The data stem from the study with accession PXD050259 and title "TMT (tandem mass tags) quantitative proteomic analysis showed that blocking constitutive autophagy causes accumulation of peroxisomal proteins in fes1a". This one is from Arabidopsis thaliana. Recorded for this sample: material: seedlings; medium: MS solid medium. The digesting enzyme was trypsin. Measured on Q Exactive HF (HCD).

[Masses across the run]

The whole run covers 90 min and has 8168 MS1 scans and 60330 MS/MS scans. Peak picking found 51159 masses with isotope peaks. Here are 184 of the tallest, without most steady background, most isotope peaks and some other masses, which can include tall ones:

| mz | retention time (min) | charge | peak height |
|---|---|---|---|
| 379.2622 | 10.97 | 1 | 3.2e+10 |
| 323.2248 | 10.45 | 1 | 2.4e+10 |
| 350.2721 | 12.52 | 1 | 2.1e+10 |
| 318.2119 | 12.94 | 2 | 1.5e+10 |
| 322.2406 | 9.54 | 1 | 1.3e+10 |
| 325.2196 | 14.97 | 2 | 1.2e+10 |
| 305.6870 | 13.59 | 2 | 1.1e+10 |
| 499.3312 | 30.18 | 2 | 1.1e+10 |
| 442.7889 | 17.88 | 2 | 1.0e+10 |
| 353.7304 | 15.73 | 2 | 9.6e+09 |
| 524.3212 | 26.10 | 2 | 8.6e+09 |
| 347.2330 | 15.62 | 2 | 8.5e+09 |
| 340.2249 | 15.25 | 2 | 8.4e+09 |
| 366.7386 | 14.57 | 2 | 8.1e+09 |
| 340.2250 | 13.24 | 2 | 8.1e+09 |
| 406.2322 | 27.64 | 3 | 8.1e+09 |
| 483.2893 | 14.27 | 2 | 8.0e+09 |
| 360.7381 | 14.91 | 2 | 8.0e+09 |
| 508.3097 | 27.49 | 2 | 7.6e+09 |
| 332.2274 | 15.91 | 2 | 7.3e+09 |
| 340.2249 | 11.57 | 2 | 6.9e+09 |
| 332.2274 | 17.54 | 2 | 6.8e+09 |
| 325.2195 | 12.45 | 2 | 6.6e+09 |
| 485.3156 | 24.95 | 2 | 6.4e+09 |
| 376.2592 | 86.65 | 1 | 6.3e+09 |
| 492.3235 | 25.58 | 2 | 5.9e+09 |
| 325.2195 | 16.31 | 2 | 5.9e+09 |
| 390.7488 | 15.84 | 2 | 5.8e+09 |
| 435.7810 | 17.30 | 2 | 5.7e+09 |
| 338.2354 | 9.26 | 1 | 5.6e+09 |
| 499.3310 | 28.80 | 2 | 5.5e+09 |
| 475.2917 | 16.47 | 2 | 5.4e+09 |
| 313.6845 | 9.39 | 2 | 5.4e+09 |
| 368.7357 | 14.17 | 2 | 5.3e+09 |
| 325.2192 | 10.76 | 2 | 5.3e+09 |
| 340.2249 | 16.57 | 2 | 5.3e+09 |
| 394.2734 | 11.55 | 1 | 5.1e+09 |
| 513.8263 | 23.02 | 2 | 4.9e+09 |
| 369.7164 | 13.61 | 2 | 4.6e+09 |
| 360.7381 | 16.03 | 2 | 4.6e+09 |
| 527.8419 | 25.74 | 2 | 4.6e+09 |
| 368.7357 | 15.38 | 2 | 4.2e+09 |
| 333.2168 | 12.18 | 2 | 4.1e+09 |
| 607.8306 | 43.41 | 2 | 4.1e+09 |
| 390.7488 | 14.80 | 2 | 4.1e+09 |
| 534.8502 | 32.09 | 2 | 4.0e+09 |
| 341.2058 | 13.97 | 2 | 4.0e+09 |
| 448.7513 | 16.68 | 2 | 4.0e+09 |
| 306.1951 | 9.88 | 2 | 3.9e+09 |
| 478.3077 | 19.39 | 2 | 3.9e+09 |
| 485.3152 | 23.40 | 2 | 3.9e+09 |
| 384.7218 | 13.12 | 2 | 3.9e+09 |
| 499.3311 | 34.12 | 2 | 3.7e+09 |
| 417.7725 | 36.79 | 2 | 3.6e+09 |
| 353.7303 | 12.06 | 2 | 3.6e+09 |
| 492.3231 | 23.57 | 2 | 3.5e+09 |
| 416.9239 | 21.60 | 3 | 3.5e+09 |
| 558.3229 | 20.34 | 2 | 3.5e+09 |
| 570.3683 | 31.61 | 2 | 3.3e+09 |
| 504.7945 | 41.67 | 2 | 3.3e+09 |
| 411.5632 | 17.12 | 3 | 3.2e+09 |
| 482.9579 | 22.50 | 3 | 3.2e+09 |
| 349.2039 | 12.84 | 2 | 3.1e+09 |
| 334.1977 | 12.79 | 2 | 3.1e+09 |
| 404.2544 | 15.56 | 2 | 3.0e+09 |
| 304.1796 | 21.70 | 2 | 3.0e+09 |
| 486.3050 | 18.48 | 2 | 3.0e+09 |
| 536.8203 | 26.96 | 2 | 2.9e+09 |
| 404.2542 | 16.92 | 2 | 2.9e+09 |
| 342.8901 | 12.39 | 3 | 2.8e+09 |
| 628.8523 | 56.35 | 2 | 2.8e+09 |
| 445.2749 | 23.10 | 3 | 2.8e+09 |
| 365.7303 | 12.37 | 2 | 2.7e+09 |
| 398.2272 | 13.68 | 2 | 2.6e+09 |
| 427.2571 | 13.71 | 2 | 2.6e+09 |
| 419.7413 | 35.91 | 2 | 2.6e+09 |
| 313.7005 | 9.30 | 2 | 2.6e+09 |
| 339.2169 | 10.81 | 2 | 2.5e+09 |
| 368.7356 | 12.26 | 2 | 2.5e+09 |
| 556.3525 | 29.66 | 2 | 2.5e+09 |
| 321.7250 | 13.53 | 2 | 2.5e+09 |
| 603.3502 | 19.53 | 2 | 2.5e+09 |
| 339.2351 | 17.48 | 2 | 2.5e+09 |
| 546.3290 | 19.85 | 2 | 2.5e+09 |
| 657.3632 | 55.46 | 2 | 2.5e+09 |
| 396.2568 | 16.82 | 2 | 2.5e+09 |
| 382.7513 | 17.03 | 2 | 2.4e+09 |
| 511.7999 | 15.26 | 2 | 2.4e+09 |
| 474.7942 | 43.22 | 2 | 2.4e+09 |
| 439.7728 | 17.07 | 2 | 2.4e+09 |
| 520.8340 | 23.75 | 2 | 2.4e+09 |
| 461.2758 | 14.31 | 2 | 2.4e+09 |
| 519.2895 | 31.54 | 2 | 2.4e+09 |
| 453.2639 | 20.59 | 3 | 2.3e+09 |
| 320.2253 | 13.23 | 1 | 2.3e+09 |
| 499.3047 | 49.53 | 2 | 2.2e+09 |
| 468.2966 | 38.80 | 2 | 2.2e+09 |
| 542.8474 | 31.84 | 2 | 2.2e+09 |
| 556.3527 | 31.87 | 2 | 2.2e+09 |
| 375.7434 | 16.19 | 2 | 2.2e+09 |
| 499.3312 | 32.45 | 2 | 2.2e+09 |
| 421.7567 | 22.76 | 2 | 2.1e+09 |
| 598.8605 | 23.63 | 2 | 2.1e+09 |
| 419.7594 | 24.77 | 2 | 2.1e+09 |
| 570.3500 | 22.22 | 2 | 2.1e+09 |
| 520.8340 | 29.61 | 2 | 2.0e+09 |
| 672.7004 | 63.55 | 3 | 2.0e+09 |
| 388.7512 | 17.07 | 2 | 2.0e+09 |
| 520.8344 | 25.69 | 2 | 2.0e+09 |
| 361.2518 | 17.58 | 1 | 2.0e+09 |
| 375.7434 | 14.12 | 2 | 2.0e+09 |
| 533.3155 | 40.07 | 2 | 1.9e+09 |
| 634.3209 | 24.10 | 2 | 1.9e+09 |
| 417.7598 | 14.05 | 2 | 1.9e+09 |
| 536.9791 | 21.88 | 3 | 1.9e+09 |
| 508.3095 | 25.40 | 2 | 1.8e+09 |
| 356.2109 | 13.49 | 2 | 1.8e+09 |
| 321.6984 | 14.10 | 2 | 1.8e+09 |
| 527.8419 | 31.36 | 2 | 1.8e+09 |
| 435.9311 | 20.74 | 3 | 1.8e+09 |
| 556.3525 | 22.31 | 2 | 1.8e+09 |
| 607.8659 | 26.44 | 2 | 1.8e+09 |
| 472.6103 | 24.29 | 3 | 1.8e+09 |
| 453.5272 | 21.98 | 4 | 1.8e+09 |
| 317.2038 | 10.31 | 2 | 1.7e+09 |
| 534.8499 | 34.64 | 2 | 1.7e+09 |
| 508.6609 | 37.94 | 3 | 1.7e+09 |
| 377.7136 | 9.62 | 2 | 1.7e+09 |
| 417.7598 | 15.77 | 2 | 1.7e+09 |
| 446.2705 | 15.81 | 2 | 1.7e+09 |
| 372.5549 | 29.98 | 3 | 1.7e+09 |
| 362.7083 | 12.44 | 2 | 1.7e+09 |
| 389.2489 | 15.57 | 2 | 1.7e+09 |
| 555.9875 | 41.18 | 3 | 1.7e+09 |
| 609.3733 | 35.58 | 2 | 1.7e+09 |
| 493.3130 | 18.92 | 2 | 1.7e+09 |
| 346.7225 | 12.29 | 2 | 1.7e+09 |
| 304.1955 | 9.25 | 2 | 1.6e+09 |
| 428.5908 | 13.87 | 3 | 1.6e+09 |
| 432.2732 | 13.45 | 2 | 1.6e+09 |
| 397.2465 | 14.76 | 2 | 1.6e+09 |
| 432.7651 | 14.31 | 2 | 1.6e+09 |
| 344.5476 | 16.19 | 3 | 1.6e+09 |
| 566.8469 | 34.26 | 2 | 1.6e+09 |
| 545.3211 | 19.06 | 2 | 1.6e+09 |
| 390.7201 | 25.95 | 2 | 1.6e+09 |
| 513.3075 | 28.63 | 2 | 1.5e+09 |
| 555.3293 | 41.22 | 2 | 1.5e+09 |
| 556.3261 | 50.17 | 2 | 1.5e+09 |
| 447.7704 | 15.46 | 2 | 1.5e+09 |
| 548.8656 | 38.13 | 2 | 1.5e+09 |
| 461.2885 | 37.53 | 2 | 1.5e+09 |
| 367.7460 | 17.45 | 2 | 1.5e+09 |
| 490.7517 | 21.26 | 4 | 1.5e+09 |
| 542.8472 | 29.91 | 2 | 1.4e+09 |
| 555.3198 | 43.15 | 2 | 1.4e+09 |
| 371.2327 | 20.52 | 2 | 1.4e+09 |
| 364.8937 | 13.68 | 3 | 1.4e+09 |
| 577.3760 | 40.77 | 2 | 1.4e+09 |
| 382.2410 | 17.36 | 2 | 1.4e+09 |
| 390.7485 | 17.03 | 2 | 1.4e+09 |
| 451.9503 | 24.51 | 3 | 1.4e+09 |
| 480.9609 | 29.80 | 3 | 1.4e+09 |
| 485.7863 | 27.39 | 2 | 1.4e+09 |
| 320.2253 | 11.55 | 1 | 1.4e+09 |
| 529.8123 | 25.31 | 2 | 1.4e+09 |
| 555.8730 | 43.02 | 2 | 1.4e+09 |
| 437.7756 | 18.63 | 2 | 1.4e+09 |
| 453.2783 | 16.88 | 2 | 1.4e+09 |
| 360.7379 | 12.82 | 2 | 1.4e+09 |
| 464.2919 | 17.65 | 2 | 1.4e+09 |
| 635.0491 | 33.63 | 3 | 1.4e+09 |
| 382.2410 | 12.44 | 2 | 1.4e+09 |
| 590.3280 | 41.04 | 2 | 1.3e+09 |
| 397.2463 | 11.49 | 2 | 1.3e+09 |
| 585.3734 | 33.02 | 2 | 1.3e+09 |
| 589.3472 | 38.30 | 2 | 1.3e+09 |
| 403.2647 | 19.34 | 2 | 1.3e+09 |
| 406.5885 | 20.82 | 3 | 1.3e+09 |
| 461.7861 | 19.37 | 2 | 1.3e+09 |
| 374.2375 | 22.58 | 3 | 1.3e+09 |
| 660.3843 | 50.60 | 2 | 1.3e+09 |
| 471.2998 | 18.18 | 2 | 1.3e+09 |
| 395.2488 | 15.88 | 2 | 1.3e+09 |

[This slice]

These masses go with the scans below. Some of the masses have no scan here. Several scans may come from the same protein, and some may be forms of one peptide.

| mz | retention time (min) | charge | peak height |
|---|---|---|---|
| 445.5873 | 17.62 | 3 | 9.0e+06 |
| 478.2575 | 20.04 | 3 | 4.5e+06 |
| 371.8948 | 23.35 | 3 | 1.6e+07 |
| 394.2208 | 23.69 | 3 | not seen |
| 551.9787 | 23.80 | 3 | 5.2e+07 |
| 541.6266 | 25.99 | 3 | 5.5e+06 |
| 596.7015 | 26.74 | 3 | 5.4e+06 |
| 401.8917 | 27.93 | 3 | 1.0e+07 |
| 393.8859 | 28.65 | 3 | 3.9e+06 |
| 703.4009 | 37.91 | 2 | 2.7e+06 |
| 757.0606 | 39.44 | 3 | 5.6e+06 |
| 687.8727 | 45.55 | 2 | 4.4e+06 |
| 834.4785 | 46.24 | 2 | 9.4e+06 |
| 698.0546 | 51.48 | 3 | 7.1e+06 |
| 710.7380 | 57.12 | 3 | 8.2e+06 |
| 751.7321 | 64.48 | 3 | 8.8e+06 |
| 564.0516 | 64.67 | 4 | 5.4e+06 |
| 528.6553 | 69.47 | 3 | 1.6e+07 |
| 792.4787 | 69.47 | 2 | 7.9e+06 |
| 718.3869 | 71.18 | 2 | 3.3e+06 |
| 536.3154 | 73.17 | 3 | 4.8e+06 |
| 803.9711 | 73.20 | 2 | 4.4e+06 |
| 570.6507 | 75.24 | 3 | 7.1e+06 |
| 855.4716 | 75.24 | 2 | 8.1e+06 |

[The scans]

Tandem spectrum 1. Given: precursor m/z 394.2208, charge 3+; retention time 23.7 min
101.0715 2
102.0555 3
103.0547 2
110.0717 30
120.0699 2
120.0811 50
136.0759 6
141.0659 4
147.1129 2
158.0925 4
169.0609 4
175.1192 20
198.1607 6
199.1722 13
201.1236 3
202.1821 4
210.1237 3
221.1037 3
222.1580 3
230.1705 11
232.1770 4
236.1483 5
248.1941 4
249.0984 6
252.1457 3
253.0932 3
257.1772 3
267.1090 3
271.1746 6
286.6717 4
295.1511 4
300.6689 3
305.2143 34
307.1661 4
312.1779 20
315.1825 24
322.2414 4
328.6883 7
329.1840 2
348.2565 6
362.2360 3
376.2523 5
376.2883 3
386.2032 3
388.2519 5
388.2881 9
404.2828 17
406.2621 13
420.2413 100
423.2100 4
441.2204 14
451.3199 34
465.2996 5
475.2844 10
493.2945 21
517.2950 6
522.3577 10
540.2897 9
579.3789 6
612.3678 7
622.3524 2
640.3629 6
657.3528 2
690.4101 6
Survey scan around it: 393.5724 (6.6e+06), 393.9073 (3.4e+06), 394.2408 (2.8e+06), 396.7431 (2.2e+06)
Match: [TMTpro]-TSFVEHR isolated at M+1 (prob. 99%)
From: Callose synthase 9 (CALS9, Q9SFU6)
Marked peaks: immonium E 102.0555, immonium H 110.0717, immonium F 120.0811, y1-NH3 158.0925, y1 175.1192, y2-NH3 295.1511, cleaved tag 305.2143, y2 312.1779, b1 406.2621, y3-H2O 423.2100, y3 441.2204, a2 465.2996, b2-H2O 475.2844, b2 493.2945, y4 540.2897, a3 612.3678, b3-H2O 622.3524, b3 640.3629

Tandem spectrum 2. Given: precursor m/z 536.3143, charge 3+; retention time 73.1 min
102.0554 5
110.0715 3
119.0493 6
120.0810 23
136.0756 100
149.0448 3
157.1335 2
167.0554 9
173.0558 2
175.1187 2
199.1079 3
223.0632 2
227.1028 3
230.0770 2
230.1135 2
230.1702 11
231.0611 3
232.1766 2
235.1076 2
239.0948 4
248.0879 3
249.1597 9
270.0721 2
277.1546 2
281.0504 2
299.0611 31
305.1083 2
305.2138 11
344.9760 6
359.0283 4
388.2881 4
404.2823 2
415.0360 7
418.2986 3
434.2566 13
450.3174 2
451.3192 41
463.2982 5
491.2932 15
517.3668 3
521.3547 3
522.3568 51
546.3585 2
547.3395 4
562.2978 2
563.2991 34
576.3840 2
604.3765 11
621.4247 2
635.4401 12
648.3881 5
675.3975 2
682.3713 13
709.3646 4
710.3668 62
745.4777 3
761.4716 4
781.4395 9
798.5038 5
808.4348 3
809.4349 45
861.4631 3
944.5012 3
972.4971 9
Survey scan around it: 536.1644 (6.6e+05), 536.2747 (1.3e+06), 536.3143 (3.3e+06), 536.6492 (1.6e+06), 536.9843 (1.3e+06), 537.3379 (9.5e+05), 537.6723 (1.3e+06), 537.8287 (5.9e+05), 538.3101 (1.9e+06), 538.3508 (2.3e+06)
Match: [TMTpro]-EEFVYLAK[TMTpro] (prob. 99%)
From: 14-3-3-like protein GF14 phi (GRF4, P46077)
Marked peaks: immonium E 102.0554, immonium F 120.0810, immonium Y 136.0756, int(YL-CO) 249.1597, int(YL) 277.1546, cleaved tag 305.2138, b1 434.2566, y1 451.3192, y2 522.3568, b2 563.2991, y3 635.4401, a3 682.3713, b3 710.3668, a4 781.4395, y4 798.5038, b4 809.4349, a5 944.5012, b5 972.4971

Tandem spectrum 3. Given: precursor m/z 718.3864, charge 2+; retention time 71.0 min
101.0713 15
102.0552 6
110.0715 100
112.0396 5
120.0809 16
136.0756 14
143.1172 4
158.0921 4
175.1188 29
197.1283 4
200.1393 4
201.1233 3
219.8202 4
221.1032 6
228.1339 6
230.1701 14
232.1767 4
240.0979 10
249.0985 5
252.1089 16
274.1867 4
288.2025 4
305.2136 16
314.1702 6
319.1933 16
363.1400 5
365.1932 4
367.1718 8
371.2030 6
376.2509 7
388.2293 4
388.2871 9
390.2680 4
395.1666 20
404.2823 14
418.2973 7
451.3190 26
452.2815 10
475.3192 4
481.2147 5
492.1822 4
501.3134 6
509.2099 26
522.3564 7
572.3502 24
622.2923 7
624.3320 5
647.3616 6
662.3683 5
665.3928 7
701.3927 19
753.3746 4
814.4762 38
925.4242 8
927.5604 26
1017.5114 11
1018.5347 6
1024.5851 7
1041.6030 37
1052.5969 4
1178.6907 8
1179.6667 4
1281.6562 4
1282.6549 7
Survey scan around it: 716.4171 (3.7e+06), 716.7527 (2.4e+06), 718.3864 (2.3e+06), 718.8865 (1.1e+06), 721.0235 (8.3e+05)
Match: [Acetyl]-SQHNILEALNVR (prob. 99%)
From: hypothetical protein (AT9943_LOCUS10045, A0A7G2EFF3)
Marked peaks: immonium Q 101.0713, a1 102.0552, immonium H 110.0715, y1-NH3 158.0921, y1 175.1188, int(NI-CO) 200.1393, int(NI) 228.1339, b2-H2O 240.0979, int(HN) 252.1089, y2 274.1867, int(LEA) 314.1702, int(HNI) 365.1932, a3 367.1718, y3-NH3 371.2030, y3 388.2293, b3 395.1666, a4 481.2147, b4-NH3 492.1822, y4 501.3134, b4 509.2099, y5 572.3502, b5 622.2923, y6 701.3927, y7 814.4762, y8 927.5604, y9-NH3 1024.5851, y9 1041.6030

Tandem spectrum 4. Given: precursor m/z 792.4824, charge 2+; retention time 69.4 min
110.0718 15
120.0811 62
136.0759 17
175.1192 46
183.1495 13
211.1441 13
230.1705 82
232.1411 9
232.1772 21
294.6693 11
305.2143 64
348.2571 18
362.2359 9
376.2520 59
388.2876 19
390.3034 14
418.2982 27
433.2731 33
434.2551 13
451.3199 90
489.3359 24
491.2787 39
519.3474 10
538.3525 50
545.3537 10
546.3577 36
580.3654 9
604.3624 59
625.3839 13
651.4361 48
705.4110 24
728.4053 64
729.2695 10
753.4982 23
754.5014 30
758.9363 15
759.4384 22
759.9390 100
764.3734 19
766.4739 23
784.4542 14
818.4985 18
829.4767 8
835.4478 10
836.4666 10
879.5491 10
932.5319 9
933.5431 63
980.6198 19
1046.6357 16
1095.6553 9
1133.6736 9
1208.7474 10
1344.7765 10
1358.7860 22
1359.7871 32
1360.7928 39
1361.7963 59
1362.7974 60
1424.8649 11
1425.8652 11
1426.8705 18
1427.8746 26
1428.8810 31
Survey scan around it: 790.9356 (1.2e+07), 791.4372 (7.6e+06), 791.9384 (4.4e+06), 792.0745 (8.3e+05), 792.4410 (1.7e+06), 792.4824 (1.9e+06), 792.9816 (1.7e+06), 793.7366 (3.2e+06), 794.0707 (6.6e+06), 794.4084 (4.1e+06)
Match: [TMTpro]-ALDTLDLSK[TMTpro] (prob. 99%)
From: Leucine-rich repeat-containing N-terminal plant-type domain-containing protein (C24_LOCUS3299, A0A5S9WLJ4)
Marked peaks: cleaved tag 305.2143, a1 348.2571, b1 376.2520, y1 451.3199, b2 489.3359, y2 538.3525, b3 604.3624, y3 651.4361, b4 705.4110, b5 818.4985, y5 879.5491

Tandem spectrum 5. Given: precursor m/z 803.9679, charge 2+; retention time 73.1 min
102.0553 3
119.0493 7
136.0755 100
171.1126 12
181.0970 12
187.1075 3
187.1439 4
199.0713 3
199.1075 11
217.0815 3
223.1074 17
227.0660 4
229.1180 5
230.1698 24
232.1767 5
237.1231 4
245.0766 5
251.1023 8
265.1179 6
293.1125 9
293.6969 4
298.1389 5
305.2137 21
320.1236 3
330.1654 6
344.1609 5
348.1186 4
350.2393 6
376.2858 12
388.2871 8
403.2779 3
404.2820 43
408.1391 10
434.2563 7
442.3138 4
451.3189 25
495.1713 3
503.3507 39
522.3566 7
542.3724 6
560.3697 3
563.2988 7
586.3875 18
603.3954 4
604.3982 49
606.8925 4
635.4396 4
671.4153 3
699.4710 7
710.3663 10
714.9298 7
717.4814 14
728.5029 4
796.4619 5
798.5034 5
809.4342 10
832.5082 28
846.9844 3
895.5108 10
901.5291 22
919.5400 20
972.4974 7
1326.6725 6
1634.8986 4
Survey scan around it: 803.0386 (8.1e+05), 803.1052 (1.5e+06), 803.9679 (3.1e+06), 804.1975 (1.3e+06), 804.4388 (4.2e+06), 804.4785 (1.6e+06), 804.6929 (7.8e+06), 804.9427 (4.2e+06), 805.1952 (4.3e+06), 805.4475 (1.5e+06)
The same neutral mass as scan 2, in a different charge state and at about the same time. Shared peaks include that scan's b2, b3, b4, b5, y1, y2, y3 and y4.
Match: [TMTpro]-EEFVYLAK[TMTpro] (prob. 99%)
From: 14-3-3-like protein GF14 phi (GRF4, P46077)
Marked peaks: immonium E 102.0553, immonium Y 136.0755, cleaved tag 305.2137, b1 434.2563, y1 451.3189, y2 522.3566, b2 563.2988, y3 635.4396, b3 710.3663, y4 798.5034, b4 809.4342, b5 972.4974
Another precursor seems to contribute: [TMTpro]-VVTIDSYEDVPTYSEESLK[TMTpro]K[TMTpro] (4+, m/z 804.44): b2 503.3507, b3 604.3982, b4 717.4814, b5 832.5082, b6 919.5400, b9 1326.6725

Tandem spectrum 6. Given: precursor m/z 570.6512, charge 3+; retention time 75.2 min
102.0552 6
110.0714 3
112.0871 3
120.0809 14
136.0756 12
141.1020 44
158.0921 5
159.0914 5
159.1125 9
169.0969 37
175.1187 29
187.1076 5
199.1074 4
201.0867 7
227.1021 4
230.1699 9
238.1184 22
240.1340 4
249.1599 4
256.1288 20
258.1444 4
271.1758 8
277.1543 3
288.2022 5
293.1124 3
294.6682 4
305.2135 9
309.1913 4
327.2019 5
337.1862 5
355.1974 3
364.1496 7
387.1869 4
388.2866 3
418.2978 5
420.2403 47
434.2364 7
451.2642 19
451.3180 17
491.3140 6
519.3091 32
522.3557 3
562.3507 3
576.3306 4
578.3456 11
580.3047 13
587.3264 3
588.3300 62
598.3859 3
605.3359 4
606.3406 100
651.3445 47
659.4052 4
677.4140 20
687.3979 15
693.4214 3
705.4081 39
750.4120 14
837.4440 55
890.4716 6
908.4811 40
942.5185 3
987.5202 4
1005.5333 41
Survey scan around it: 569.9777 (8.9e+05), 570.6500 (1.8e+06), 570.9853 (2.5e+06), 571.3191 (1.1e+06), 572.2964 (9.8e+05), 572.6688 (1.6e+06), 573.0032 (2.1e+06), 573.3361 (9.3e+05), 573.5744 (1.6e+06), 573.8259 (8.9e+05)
Match: [TMTpro]-DVSVPASVAEYLR (prob. 99%)
From: hypothetical protein (AT9943_LOCUS10045, A0A7G2EFF3)
Marked peaks: immonium E 102.0552, immonium R-NH3 112.0871, immonium Y 136.0756, int(PA-CO) 141.1020, y1-NH3 158.0921, int(VS-CO) 159.1125, int(PA) 169.0969, y1 175.1187, int(VS) 187.1076, int(AE) 201.0867, int(PAS-H2O) 238.1184, int(ASV-H2O) 240.1340, int(YL-CO) 249.1599, int(PAS) 256.1288, int(ASV) 258.1444, y2-NH3 271.1758, int(YL) 277.1543, y2 288.2022, int(EY) 293.1124, cleaved tag 305.2135, int(SVPA) 355.1974, int(AEY) 364.1496, int(SVAE) 387.1869, b1 420.2403, y3-NH3 434.2364, y3 451.2642, a2 491.3140, b2 519.3091, a3 578.3456, y4 580.3047, b3-H2O 588.3300, b3 606.3406, y5 651.3445, a4 677.4140, b4-H2O 687.3979, b4 705.4081, y6 750.4120, y7 837.4440, y8-H2O 890.4716, y8 908.4811, b7-H2O 942.5185, y9-H2O 987.5202, y9 1005.5333

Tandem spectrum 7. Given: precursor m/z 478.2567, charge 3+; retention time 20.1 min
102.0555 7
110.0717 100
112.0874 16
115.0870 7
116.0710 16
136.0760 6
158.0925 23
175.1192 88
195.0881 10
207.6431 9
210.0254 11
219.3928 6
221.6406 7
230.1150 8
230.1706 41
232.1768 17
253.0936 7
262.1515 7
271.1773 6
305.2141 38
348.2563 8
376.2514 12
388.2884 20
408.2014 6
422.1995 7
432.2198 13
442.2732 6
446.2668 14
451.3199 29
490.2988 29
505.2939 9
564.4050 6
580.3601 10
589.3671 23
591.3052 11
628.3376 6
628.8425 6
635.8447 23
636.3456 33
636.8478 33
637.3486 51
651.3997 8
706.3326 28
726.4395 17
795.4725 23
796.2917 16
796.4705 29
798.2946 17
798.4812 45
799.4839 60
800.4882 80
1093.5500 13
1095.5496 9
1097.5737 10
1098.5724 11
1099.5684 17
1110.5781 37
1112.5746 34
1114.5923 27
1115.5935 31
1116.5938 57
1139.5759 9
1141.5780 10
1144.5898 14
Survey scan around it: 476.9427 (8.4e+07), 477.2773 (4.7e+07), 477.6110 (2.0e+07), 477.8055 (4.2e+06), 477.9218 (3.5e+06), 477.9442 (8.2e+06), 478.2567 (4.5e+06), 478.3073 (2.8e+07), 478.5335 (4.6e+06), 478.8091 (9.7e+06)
Match: [TMTpro]-GNDDHVTTIR isolated at M+1 (prob. 99%)
From: 14-3-3-like protein GF14 phi (GRF4, P46077)
Marked peaks: immonium H 110.0717, immonium R-NH3 112.0874, y1-NH3 158.0925, y1 175.1192, y2-NH3 271.1773, cleaved tag 305.2141, b5 2+ 422.1995, y4 490.2988, y5 589.3671, b3 591.3052, b4 706.3326

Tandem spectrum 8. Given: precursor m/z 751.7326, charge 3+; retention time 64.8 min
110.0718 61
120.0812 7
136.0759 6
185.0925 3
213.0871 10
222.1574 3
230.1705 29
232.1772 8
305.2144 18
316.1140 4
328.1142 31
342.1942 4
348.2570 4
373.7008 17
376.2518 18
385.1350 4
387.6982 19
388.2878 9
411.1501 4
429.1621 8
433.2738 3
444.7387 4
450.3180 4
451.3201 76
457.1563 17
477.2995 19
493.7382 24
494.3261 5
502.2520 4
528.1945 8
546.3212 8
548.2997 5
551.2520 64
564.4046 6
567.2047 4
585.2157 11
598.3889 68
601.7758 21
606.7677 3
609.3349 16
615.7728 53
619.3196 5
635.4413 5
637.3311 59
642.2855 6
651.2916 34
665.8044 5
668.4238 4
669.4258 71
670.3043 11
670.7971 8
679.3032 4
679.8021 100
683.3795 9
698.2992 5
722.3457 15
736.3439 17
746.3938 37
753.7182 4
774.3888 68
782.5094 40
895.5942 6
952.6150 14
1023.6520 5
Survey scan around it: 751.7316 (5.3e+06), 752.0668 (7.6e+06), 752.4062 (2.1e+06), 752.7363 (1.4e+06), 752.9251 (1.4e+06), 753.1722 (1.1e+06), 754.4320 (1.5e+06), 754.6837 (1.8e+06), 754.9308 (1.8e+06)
Match: [TMTpro]-ATC[Carbamidomethyl]HPDDEAGLLAFK[TMTpro] (prob. 99%)
From: Leucine-rich repeat-containing N-terminal plant-type domain-containing protein (C24_LOCUS3299, A0A5S9WLJ4)
Marked peaks: immonium H 110.0718, immonium F 120.0812, int(PD-CO) 185.0925, int(PD) 213.0871, cleaved tag 305.2144, int(DEA) 316.1140, int(PDD) 328.1142, a1 348.2570, b1 376.2518, b4 2+ 387.6982, y1 451.3201, int(PDDE) 457.1563, b2 477.2995, b6 2+ 493.7382, int(PDDEA) 528.1945, b7 2+ 551.2520, int(PDDEAG) 585.2157, y2 598.3889, b8-H2O 2+ 606.7677, a3 609.3349, b8 2+ 615.7728, b3-H2O 619.3196, b3 637.3311, b9-H2O 2+ 642.2855, b9 2+ 651.2916, y3 669.4258, b10-H2O 2+ 670.7971, b10 2+ 679.8021, b11 2+ 736.3439, a4 746.3938, b4 774.3888, y4 782.5094, y5 895.5942, y6 952.6150, y7 1023.6520

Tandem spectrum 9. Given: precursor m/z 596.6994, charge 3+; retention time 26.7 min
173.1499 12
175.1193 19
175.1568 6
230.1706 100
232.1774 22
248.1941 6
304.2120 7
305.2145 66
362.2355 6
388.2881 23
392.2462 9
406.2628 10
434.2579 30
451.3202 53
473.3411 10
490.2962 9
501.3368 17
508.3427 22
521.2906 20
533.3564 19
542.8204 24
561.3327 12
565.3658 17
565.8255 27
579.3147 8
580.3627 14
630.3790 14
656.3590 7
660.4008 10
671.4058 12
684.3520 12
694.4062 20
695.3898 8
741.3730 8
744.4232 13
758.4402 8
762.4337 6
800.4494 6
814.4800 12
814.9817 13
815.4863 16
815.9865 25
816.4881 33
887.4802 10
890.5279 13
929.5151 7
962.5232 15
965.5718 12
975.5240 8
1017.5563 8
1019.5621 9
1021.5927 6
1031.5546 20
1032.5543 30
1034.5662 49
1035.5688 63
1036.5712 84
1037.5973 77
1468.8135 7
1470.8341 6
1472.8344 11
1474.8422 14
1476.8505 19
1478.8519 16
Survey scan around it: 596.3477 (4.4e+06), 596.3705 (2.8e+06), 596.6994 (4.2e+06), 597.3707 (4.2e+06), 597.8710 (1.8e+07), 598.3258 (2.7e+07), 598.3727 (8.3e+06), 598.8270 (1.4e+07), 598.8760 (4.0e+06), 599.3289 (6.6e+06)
Match: [TMTpro]-GQAVK[TMTpro]DEK[TMTpro] isolated at M+1 (prob. 90%)
From: hypothetical protein (AT9943_LOCUS8860, A0A7G2ECK2)
Marked peaks: cleaved tag 305.2145, b1 362.2355, y1 451.3202, b2 490.2962, b3 561.3327, y2 580.3627, b4 660.4008, y3 695.3898

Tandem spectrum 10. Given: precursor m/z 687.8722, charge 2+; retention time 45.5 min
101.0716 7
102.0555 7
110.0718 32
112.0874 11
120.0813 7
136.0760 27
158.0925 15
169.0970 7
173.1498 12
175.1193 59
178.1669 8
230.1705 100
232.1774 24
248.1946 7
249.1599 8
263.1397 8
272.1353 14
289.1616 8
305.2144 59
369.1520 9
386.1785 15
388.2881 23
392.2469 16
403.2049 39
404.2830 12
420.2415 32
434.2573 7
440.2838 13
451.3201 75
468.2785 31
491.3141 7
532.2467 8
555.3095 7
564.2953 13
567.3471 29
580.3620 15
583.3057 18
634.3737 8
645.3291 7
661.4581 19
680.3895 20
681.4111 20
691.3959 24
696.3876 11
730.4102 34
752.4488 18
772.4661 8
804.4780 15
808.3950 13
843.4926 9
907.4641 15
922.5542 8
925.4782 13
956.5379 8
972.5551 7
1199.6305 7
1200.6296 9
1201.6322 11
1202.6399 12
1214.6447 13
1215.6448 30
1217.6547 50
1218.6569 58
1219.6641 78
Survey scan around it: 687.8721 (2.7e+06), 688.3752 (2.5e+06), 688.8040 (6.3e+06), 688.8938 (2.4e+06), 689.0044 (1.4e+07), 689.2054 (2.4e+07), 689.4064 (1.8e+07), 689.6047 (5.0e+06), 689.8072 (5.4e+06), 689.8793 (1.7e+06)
Match: [TMTpro]-YVYIENNR (prob. 99%)
From: Leucine-rich repeat-containing N-terminal plant-type domain-containing protein (C24_LOCUS3299, A0A5S9WLJ4)
Marked peaks: immonium E 102.0555, immonium R-NH3 112.0874, immonium Y 136.0760, y1-NH3 158.0925, y1 175.1193, y2-NH3 272.1353, y2 289.1616, cleaved tag 305.2144, y3-NH3 386.1785, y3 403.2049, a1 440.2838, b1 468.2785, y4 532.2467, b2 567.3471, y5 645.3291, b3 730.4102, y6 808.3950, b4 843.4926, y7 907.4641, b7 1200.6296, b7 13C 1201.6322, b7 13C2 1202.6399

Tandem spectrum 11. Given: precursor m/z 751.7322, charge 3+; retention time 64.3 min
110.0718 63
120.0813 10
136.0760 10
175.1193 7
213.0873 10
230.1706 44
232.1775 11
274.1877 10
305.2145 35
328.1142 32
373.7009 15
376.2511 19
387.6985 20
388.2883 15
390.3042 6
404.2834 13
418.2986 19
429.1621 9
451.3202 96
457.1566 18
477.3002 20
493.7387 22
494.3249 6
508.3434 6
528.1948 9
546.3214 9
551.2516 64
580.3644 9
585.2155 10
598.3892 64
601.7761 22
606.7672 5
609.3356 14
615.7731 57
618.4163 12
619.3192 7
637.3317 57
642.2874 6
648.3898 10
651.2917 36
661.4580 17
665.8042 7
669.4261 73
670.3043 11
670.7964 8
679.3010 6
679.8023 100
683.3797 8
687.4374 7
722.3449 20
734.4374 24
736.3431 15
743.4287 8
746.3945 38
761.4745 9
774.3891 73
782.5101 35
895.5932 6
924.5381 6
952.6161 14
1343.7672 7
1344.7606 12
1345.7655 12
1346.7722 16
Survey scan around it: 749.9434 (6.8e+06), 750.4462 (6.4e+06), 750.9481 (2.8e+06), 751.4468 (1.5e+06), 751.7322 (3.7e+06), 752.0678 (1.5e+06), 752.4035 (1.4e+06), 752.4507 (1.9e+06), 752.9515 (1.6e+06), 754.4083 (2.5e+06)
Same precursor as scan 8. The peaks in common include that scan's b10 2+, b11 2+, y1, y2, y3, y4, y5 and y6.
Match: [TMTpro]-ATC[Carbamidomethyl]HPDDEAGLLAFK[TMTpro] (prob. 99%)
From: Leucine-rich repeat-containing N-terminal plant-type domain-containing protein (C24_LOCUS3299, A0A5S9WLJ4)
Marked peaks: immonium H 110.0718, immonium F 120.0813, int(PD) 213.0873, cleaved tag 305.2145, int(PDD) 328.1142, b1 376.2511, b4 2+ 387.6985, y1 451.3202, int(PDDE) 457.1566, b2 477.3002, b6 2+ 493.7387, int(PDDEA) 528.1948, b7 2+ 551.2516, int(PDDEAG) 585.2155, y2 598.3892, b8-H2O 2+ 606.7672, a3 609.3356, b8 2+ 615.7731, b3-H2O 619.3192, b3 637.3317, b9-H2O 2+ 642.2874, b9 2+ 651.2917, y3 669.4261, b10-H2O 2+ 670.7964, b10 2+ 679.8023, b11 2+ 736.3431, a4 746.3945, b4 774.3891, y4 782.5101, y5 895.5932, y6 952.6161

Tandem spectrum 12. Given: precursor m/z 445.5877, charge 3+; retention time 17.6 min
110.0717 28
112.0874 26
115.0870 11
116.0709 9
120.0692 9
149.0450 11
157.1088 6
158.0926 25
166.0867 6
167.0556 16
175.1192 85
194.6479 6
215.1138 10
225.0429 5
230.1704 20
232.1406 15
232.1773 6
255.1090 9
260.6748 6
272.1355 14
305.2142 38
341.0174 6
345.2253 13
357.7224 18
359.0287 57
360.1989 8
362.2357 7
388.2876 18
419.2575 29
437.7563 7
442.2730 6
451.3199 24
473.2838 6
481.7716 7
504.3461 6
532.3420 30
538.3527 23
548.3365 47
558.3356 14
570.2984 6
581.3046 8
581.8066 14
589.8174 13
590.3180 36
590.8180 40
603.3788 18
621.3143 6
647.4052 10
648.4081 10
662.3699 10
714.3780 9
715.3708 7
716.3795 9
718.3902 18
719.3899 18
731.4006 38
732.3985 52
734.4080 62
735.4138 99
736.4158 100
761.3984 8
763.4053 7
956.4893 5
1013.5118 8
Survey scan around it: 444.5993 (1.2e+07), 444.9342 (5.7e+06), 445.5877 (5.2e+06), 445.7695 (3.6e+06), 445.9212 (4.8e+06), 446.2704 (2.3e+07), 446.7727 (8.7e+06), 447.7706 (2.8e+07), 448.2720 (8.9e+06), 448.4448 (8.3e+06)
Match: [TMTpro]-GSGDRNVIGR (prob. 99%)
From: Xyloglucan endotransglucosylase/hydrolase protein 31 (XTH31, P93046)
Marked peaks: immonium R-NH3 112.0874, y1-H2O 157.1088, y1-NH3 158.0926, y1 175.1192, y2-NH3 215.1138, y2 232.1406, cleaved tag 305.2142, y3 345.2253, y6 2+ 357.7224, b1 362.2357, y5 558.3356, b4 621.3143, y9-NH3 956.4893

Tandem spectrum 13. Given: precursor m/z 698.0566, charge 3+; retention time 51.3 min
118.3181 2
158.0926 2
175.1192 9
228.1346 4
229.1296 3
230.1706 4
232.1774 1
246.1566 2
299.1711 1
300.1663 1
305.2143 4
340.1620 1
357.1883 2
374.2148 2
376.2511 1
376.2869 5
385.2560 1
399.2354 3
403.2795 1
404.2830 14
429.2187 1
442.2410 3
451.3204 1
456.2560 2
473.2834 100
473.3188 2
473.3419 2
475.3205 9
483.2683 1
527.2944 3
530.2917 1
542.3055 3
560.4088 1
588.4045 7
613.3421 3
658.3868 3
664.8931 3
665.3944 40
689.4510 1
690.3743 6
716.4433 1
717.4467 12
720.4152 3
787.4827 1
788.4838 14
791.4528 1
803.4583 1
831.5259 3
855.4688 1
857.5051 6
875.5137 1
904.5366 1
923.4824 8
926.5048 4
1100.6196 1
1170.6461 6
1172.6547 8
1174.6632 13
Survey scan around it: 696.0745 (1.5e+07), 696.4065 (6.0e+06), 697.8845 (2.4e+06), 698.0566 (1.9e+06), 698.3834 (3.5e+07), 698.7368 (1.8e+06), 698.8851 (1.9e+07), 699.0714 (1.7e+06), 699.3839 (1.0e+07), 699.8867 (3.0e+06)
Match: [TMTpro]-AAQDIANAELAPTHPIR (prob. 90%)
From: 14-3-3-like protein GF14 phi (GRF4, P46077)
Marked peaks: y1-NH3 158.0926, y1 175.1192, cleaved tag 305.2143, b1 376.2511, y3 385.2560, b4 690.3743, y6 720.4152, y7 791.4528, b5 803.4583, y8 904.5366

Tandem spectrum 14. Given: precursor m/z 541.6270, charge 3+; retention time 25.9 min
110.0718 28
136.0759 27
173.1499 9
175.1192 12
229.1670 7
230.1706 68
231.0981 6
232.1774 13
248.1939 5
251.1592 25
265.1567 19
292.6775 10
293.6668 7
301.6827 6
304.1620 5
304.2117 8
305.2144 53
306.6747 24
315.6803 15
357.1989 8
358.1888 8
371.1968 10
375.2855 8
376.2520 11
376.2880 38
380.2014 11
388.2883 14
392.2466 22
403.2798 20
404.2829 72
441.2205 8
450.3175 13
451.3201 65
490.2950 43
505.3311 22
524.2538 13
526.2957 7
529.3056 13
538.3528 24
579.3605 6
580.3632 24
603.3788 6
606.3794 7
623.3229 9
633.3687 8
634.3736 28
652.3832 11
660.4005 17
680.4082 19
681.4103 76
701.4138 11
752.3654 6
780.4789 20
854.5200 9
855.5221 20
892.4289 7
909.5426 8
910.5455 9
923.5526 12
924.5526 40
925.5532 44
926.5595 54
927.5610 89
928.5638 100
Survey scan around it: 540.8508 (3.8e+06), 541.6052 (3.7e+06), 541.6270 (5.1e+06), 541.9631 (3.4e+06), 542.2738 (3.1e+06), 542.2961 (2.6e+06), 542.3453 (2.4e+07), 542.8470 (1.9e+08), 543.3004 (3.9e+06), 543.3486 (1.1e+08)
Match: [TMTpro]-SHTEYYSK[TMTpro] (prob. 99%)
From: Callose synthase 9 (CALS9, Q9SFU6)
Marked peaks: immonium H 110.0718, immonium Y 136.0759, b2 2+ 265.1567, cleaved tag 305.2144, b3-H2O 2+ 306.6747, b3 2+ 315.6803, b4-H2O 2+ 371.1968, b4 2+ 380.2014, b1 392.2466, y1 451.3201, b2 529.3056, y2 538.3528, y3 701.4138

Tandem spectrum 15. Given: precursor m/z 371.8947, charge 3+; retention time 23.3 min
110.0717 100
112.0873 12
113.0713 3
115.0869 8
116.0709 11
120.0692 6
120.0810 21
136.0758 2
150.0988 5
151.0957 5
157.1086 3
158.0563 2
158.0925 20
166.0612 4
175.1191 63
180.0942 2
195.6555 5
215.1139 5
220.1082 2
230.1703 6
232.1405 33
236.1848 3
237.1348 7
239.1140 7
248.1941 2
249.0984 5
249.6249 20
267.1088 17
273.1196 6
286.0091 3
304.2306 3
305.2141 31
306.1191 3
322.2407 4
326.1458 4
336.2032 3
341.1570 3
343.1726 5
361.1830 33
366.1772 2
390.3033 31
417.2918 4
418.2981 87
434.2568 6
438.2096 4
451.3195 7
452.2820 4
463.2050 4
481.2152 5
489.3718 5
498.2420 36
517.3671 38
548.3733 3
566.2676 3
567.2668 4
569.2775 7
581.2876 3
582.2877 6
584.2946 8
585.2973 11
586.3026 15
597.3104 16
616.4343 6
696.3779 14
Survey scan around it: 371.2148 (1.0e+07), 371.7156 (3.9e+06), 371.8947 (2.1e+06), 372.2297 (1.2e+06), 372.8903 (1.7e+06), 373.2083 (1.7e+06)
Match: [TMTpro]-IVVHEGR (prob. 99%)
From: Putative ribosomal large subunit pseudouridine synthase SVR1, chloroplastic (SVR1, Q8L960)
Marked peaks: immonium H 110.0717, immonium R-NH3 112.0873, y1-H2O 157.1086, y1-NH3 158.0925, y1 175.1191, y2-NH3 215.1139, y2 232.1405, int(VH) 237.1348, int(HE-CO) 239.1140, int(HE-H2O) 249.0984, y4 2+ 249.6249, int(HE) 267.1088, cleaved tag 305.2141, int(VVH) 336.2032, y3-H2O 343.1726, y3 361.1830, int(VHE) 366.1772, a1 390.3033, b1 418.2981, y4-NH3 481.2152, a2 489.3718, y4 498.2420, b2 517.3671, y5 597.3104, b3 616.4343, y6 696.3779

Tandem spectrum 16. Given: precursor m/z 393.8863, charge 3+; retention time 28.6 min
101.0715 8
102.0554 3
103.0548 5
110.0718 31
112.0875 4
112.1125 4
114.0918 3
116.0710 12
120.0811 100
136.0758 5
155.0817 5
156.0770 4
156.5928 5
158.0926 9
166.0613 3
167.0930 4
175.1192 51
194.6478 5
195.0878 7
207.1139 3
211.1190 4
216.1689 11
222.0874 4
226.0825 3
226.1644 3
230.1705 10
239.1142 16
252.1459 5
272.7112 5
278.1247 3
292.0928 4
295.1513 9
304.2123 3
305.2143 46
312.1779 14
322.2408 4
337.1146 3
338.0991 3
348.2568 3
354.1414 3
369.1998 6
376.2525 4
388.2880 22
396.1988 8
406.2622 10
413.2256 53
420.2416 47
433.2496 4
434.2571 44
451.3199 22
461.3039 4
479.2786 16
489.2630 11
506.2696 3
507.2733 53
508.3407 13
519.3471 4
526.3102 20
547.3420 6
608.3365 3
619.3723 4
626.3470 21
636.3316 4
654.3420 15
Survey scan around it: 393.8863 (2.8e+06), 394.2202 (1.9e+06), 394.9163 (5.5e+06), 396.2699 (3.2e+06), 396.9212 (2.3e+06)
Match: [TMTpro]-DSFITHR (prob. 98%)
From: Zinc finger protein JACKDAW (JKD, Q700D2) (or a close relative)
Marked peaks: immonium H 110.0718, immonium R-NH3 112.0875, immonium F 120.0811, y2 2+ 156.5928, y1-NH3 158.0926, y1 175.1192, y3 2+ 207.1139, int(TH-CO) 211.1190, int(TH) 239.1142, y2-NH3 295.1513, cleaved tag 305.2143, y2 312.1779, y3-NH3 396.1988, y3 413.2256, b1 420.2416, a2 479.2786, b2-H2O 489.2630, b2 507.2733, y4 526.3102, a3 626.3470, b3-H2O 636.3316, b3 654.3420

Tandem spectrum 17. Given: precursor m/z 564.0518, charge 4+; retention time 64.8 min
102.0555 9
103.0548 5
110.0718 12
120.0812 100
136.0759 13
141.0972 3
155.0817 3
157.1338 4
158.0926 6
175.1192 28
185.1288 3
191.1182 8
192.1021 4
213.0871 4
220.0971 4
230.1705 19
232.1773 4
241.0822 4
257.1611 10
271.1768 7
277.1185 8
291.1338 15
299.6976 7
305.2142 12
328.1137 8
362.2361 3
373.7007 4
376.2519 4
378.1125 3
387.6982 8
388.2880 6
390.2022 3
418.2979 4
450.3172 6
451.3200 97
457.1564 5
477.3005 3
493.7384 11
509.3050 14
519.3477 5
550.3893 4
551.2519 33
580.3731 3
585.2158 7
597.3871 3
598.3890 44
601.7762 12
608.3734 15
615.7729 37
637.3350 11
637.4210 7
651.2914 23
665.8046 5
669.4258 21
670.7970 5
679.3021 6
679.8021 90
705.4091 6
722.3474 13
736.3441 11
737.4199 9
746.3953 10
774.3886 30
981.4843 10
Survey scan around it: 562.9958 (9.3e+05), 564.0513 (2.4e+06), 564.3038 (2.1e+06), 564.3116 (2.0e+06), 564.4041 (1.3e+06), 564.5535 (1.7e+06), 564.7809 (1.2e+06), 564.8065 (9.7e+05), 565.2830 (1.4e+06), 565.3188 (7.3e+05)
The same neutral mass as scan 8, at another charge and at about the same time. The peaks in common include that scan's b7 2+, b8 2+, b9 2+, b10 2+, b11 2+, y1, y2 and y3.
Match: [TMTpro]-ATC[Carbamidomethyl]HPDDEAGLLAFK[TMTpro] (prob. 99%)
From: Leucine-rich repeat-containing N-terminal plant-type domain-containing protein (C24_LOCUS3299, A0A5S9WLJ4)
Marked peaks: immonium E 102.0555, immonium H 110.0718, immonium F 120.0812, int(LA-CO) 157.1338, int(LA) 185.1288, int(PD) 213.0871, y2 2+ 299.6976, cleaved tag 305.2142, int(PDD) 328.1137, b1 376.2519, b4 2+ 387.6982, y1 451.3200, int(PDDE) 457.1564, b2 477.3005, b6 2+ 493.7384, b7 2+ 551.2519, int(PDDEAG) 585.2158, y2 598.3890, b8 2+ 615.7729, b3 637.3350, b9 2+ 651.2914, y3 669.4258, b10-H2O 2+ 670.7970, b10 2+ 679.8021, b11 2+ 736.3441, a4 746.3953, b4 774.3886

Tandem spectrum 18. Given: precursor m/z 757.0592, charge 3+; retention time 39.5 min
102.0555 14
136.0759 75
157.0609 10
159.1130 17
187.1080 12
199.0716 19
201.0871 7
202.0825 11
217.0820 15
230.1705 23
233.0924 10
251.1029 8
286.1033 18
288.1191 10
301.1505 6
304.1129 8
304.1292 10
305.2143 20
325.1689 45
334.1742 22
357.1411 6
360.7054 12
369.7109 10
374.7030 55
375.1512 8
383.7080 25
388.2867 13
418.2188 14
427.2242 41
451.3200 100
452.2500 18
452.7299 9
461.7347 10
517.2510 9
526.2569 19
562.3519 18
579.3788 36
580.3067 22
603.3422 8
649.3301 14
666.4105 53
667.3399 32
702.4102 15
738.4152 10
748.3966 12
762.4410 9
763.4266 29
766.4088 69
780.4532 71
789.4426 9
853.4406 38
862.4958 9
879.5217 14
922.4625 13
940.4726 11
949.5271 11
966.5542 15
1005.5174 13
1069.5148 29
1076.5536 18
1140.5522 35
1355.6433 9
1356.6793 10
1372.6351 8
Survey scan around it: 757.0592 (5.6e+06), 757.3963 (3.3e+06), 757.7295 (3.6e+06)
Match: [TMTpro]-M[Oxidation]QSVSSEAYSVNSQK[TMTpro] (prob. 99%)
From: hypothetical protein (AT9943_LOCUS8860, A0A7G2ECK2)
Marked peaks: immonium E 102.0555, immonium Y 136.0759, int(SV-CO) 159.1130, int(SV) 187.1080, int(SE-H2O) 199.0716, int(EA) 201.0871, int(NS) 202.0825, int(SE) 217.0820, int(YS-H2O) 233.0924, int(YS) 251.1029, int(SSE-H2O) 286.1033, int(SEA) 288.1191, int(SVN) 301.1505, int(SSE) 304.1129, cleaved tag 305.2143, int(SSEA) 375.1512, y1 451.3200, b1 452.2500, y2-NH3 562.3519, y2 579.3788, b2 580.3067, b3-CH4SO 603.3422, b3-H2O 649.3301, y3 666.4105, b3 667.3399, b4-CH4SO 702.4102, a4 738.4152, b4-H2O 748.3966, y4-H2O 762.4410, y4-NH3 763.4266, b4 766.4088, y4 780.4532, b5-CH4SO 789.4426, b5 853.4406, y5-NH3 862.4958, y5 879.5217, b6-H2O 922.4625, b6 940.4726, y6-NH3 949.5271, y6 966.5542, b7-CH4SO 1005.5174, b7 1069.5148, b8-CH4SO 1076.5536, b8 1140.5522, b10-H2O 1372.6351

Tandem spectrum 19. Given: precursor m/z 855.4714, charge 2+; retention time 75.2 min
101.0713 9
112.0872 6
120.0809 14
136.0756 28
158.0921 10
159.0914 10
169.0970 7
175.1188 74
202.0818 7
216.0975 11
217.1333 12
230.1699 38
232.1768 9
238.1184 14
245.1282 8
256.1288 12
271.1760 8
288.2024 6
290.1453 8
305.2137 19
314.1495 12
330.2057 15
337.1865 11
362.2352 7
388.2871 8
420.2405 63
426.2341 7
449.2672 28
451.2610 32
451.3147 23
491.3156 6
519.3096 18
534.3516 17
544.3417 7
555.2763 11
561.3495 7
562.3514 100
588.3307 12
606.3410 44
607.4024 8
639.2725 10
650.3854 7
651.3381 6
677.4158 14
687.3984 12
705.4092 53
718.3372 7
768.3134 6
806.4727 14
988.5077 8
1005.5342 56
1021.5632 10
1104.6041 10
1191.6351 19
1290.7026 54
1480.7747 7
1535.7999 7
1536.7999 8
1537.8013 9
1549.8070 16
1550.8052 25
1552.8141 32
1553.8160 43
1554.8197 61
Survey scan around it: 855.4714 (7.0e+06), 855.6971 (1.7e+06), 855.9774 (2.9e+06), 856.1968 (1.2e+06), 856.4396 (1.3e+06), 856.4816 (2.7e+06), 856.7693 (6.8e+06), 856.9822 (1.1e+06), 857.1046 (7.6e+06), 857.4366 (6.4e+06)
The same neutral mass as scan 6, in a different charge state and at about the same time. Recurring here: that scan's b2, b3, b4, y1, y2, y3, y5 and y9.
Match: [TMTpro]-DVSVPASVAEYLR (prob. 99%)
From: hypothetical protein (AT9943_LOCUS10045, A0A7G2EFF3)
Marked peaks: immonium R-NH3 112.0872, immonium Y 136.0756, y1-NH3 158.0921, int(PA) 169.0970, y1 175.1188, int(PAS-H2O) 238.1184, int(PAS) 256.1288, y2-NH3 271.1760, y2 288.2024, cleaved tag 305.2137, b1 420.2405, int(PASVA) 426.2341, y3 451.2610, a2 491.3156, b2 519.3096, int(PASVAE) 555.2763, b3-H2O 588.3307, b3 606.3410, y5 651.3381, a4 677.4158, b4-H2O 687.3984, b4 705.4092, y9-NH3 988.5077, y9 1005.5342, y10 1104.6041, y11 1191.6351, y12 1290.7026

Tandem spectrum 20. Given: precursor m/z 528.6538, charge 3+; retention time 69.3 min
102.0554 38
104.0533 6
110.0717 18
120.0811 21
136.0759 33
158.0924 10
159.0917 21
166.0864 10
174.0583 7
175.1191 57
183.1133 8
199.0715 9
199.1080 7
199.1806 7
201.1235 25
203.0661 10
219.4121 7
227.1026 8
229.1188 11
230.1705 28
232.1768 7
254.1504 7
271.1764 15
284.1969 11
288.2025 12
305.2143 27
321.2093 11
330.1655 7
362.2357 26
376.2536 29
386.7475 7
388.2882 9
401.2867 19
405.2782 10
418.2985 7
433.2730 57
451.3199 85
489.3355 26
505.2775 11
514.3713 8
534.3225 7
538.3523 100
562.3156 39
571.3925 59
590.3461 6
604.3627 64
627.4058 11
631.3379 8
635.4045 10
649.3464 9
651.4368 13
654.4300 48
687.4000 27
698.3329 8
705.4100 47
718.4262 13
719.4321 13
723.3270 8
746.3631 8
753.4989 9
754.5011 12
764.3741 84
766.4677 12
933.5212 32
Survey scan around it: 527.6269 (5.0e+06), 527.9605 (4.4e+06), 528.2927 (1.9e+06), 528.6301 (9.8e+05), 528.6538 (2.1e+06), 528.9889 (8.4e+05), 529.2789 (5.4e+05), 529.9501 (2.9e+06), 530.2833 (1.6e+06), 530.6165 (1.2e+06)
Same neutral mass as scan 4, in a different charge state and at about the same time. Recurring here: scan 4's b1, b2, b3, b4, y1, y2 and y3.
Match: [TMTpro]-ALDTLDLSK[TMTpro] (prob. 99%)
From: Leucine-rich repeat-containing N-terminal plant-type domain-containing protein (C24_LOCUS3299, A0A5S9WLJ4)
Marked peaks: cleaved tag 305.2143, int(LDT) 330.1655, b1 376.2536, y1 451.3199, b2 489.3355, y2 538.3523, b3 604.3627, y3 651.4368, b4-H2O 687.4000, b4 705.4100, y4 766.4677, b6 933.5212
Another precursor seems to contribute: [TMTpro]-GAESDVM[Oxidation]GLLLR (3+, m/z 527.63): y1 175.1191, y2 288.2025, y3 401.2867, b2 433.2730, y4 514.3713, b3 562.3156, y5 571.3925, b4 649.3464, y6 718.4262, b5 764.3741

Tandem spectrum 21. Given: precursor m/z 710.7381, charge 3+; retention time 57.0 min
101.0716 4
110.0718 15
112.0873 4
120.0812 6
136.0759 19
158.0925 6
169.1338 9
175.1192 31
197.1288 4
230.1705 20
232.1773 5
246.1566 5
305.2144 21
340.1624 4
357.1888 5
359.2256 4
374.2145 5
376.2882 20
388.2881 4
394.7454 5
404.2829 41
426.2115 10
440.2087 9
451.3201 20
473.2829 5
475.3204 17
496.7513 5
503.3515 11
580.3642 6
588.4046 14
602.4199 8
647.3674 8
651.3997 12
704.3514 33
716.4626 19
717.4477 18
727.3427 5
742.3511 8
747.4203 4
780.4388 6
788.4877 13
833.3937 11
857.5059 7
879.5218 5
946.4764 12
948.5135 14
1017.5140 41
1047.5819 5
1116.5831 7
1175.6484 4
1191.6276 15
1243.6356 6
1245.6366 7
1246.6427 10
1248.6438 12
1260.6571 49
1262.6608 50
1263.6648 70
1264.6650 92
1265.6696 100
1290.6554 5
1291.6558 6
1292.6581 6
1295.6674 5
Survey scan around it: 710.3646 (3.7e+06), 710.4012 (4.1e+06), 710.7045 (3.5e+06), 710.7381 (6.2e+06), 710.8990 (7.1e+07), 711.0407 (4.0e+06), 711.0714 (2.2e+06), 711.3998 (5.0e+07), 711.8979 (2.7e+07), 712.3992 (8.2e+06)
Match: [TMTpro]-VVVNYSTSPVEAEK[TMTpro] (prob. 99%)
From: hypothetical protein (AT9943_LOCUS10045, A0A7G2EFF3)
Marked peaks: immonium Y 136.0759, cleaved tag 305.2144, a1 376.2882, b1 404.2829, y1 451.3201, b2 503.3515, y2 580.3642, b3 602.4199, y3 651.3997, b4 716.4626, y4 780.4388, b5 879.5218
Another precursor seems to contribute: [TMTpro]-VALEAC[Carbamidomethyl]VQAR (2+, m/z 710.90): y1 175.1192, y2 246.1566, y3 374.2145, y4 473.2829, b2 475.3204, b3 588.4046, y6 704.3514, b4 717.4477, b5 788.4877, y7 833.3937, y8 946.4764, b6 948.5135, y9 1017.5140, b7 1047.5819, b8 1175.6484

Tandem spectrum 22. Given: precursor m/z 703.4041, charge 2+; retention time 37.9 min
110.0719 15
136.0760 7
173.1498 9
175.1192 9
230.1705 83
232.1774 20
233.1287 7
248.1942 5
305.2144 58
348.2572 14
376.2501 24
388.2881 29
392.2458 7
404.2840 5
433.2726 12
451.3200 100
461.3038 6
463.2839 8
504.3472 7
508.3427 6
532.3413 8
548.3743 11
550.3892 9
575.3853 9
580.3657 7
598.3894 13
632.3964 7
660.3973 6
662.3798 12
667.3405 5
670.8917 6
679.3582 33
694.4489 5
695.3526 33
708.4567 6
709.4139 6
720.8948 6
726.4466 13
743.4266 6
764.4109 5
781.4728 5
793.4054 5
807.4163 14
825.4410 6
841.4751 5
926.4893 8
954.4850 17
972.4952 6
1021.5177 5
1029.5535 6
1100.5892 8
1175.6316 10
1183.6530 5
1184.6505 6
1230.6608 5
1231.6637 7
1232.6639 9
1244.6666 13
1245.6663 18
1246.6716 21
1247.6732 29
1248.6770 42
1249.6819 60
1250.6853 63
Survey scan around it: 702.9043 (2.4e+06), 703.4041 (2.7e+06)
Match: [TMTpro]-ASTDQFK[TMTpro] isolated at M+1 (prob. 99%)
From: hypothetical protein (AT9943_LOCUS8860, A0A7G2ECK2)
Marked peaks: cleaved tag 305.2144, a1 348.2572, b1 376.2501, y1 451.3200, b2 463.2839, y2 598.3894, b4 679.3582, y3-NH3 709.4139, y3 726.4466, b5 807.4163, y4 841.4751, a6 926.4893, b6 954.4850, y6 1029.5535

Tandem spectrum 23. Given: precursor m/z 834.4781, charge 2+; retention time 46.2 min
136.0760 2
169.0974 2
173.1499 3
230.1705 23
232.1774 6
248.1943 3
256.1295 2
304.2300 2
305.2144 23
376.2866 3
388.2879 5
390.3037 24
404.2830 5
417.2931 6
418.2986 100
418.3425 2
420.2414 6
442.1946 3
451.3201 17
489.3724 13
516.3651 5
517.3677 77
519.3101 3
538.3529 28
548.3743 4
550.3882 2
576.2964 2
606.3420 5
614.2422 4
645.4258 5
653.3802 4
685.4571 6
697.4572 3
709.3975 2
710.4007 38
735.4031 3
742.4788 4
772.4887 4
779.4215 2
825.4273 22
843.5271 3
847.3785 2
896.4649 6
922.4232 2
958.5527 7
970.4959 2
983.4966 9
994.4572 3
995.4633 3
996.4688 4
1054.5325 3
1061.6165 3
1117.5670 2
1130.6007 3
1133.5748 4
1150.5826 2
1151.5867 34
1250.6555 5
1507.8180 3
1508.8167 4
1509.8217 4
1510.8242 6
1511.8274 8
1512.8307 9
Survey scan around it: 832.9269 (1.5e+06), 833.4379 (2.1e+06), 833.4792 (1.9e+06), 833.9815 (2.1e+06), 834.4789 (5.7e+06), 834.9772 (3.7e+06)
Match: [TMTpro]-LVPASAN[Deamidated]GDSK[TMTpro] (prob. 99%)
From: 14-3-3-like protein GF14 phi (GRF4, P46077)
Marked peaks: int(PA) 169.0974, int(PAS) 256.1295, cleaved tag 305.2144, a1 390.3037, b1 418.2986, int(PASAN[Deamidated]) 442.1946, y1 451.3201, a2 489.3724, b2 517.3677, y2 538.3529, y9 2+ 576.2964, y3 653.3802, b4 685.4571, y4 710.4007, b5 772.4887, y5 825.4273, b6 843.5271, y6 896.4649, b7 958.5527, y7 983.4966, y8 1054.5325, b9 1130.6007, y9-H2O 1133.5748, y9 1151.5867, y10 1250.6555

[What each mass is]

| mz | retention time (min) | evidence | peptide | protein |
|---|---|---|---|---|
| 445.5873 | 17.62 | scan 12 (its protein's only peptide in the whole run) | [TMTpro]-GSGDRNVIGR | XTH31 (rests on one peptide) |
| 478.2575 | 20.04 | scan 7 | [TMTpro]-GNDDHVTTIR isolated at M+1 | GRF4 |
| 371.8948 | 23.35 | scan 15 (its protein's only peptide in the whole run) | [TMTpro]-IVVHEGR | SVR1 (rests on one peptide) |
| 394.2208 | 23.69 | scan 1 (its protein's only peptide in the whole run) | [TMTpro]-TSFVEHR isolated at M+1 | CALS9 (rests on one peptide) |
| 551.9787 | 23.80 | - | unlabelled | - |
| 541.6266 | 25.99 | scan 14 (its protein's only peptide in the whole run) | [TMTpro]-SHTEYYSK[TMTpro] | CALS9 (rests on one peptide) |
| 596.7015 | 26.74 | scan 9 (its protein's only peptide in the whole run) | [TMTpro]-GQAVK[TMTpro]DEK[TMTpro] isolated at M+1 | hypothetical protein (A0A7G2ECK2) (rests on one peptide) |
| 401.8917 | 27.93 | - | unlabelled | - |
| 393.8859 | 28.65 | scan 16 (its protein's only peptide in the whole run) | [TMTpro]-DSFITHR | JKD (or a close relative) (rests on one peptide) |
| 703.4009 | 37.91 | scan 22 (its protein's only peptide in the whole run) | [TMTpro]-ASTDQFK[TMTpro] isolated at M+1 | hypothetical protein (A0A7G2ECK2) (rests on one peptide) |
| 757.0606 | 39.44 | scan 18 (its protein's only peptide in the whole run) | [TMTpro]-M[Oxidation]QSVSSEAYSVNSQK[TMTpro] | hypothetical protein (A0A7G2ECK2) (rests on one peptide) |
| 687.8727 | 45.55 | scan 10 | [TMTpro]-YVYIENNR | Leucine-rich repeat-containing N-terminal plant-type domain-containing protein (A0A5S9WLJ4) |
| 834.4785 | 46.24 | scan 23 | [TMTpro]-LVPASAN[Deamidated]GDSK[TMTpro] | GRF4 |
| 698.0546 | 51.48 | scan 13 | [TMTpro]-AAQDIANAELAPTHPIR | GRF4 |
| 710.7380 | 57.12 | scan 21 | [TMTpro]-VVVNYSTSPVEAEK[TMTpro] | hypothetical protein (A0A7G2EFF3) |
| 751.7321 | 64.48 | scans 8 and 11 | [TMTpro]-ATC[Carbamidomethyl]HPDDEAGLLAFK[TMTpro] | Leucine-rich repeat-containing N-terminal plant-type domain-containing protein (A0A5S9WLJ4) |
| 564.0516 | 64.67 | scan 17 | [TMTpro]-ATC[Carbamidomethyl]HPDDEAGLLAFK[TMTpro] | Leucine-rich repeat-containing N-terminal plant-type domain-containing protein (A0A5S9WLJ4) |
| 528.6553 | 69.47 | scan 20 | [TMTpro]-ALDTLDLSK[TMTpro] | Leucine-rich repeat-containing N-terminal plant-type domain-containing protein (A0A5S9WLJ4) |
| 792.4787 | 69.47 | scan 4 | [TMTpro]-ALDTLDLSK[TMTpro] | Leucine-rich repeat-containing N-terminal plant-type domain-containing protein (A0A5S9WLJ4) |
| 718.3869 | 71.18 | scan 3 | [Acetyl]-SQHNILEALNVR | hypothetical protein (A0A7G2EFF3) |
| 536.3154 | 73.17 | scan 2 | [TMTpro]-EEFVYLAK[TMTpro] | GRF4 |
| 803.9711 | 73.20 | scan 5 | [TMTpro]-EEFVYLAK[TMTpro] | GRF4 |
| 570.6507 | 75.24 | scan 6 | [TMTpro]-DVSVPASVAEYLR | hypothetical protein (A0A7G2EFF3) |
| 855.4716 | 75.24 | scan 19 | [TMTpro]-DVSVPASVAEYLR | hypothetical protein (A0A7G2EFF3) |

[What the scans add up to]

- Scans 1 and 14: 2 peptides of Callose synthase 9 (CALS9, Q9SFU6). These scans cover residues 476-482 and 1231-1238 of its 1890 residues.
- Scans 2, 5, 7, 13 and 23: 4 peptides of 14-3-3-like protein GF14 phi (GRF4, P46077). These scans cover residues 12-19, 83-92, 117-127 and 163-179 of its 267 residues.
- Scans 3, 6, 19 and 21: 3 peptides of hypothetical protein (AT9943_LOCUS10045, A0A7G2EFF3). These scans cover residues 2-13, 218-230 and 310-323 of its 539 residues.
- Scans 4, 8, 10, 11, 17 and 20: 3 peptides of Leucine-rich repeat-containing N-terminal plant-type domain-containing protein (C24_LOCUS3299, A0A5S9WLJ4). These scans cover residues 80-94, 185-192 and 327-335 of its 532 residues.
- Scans 9, 18 and 22: 3 peptides of hypothetical protein (AT9943_LOCUS8860, A0A7G2ECK2). These scans cover residues 120-134, 519-526 and 681-687 of its 726 residues.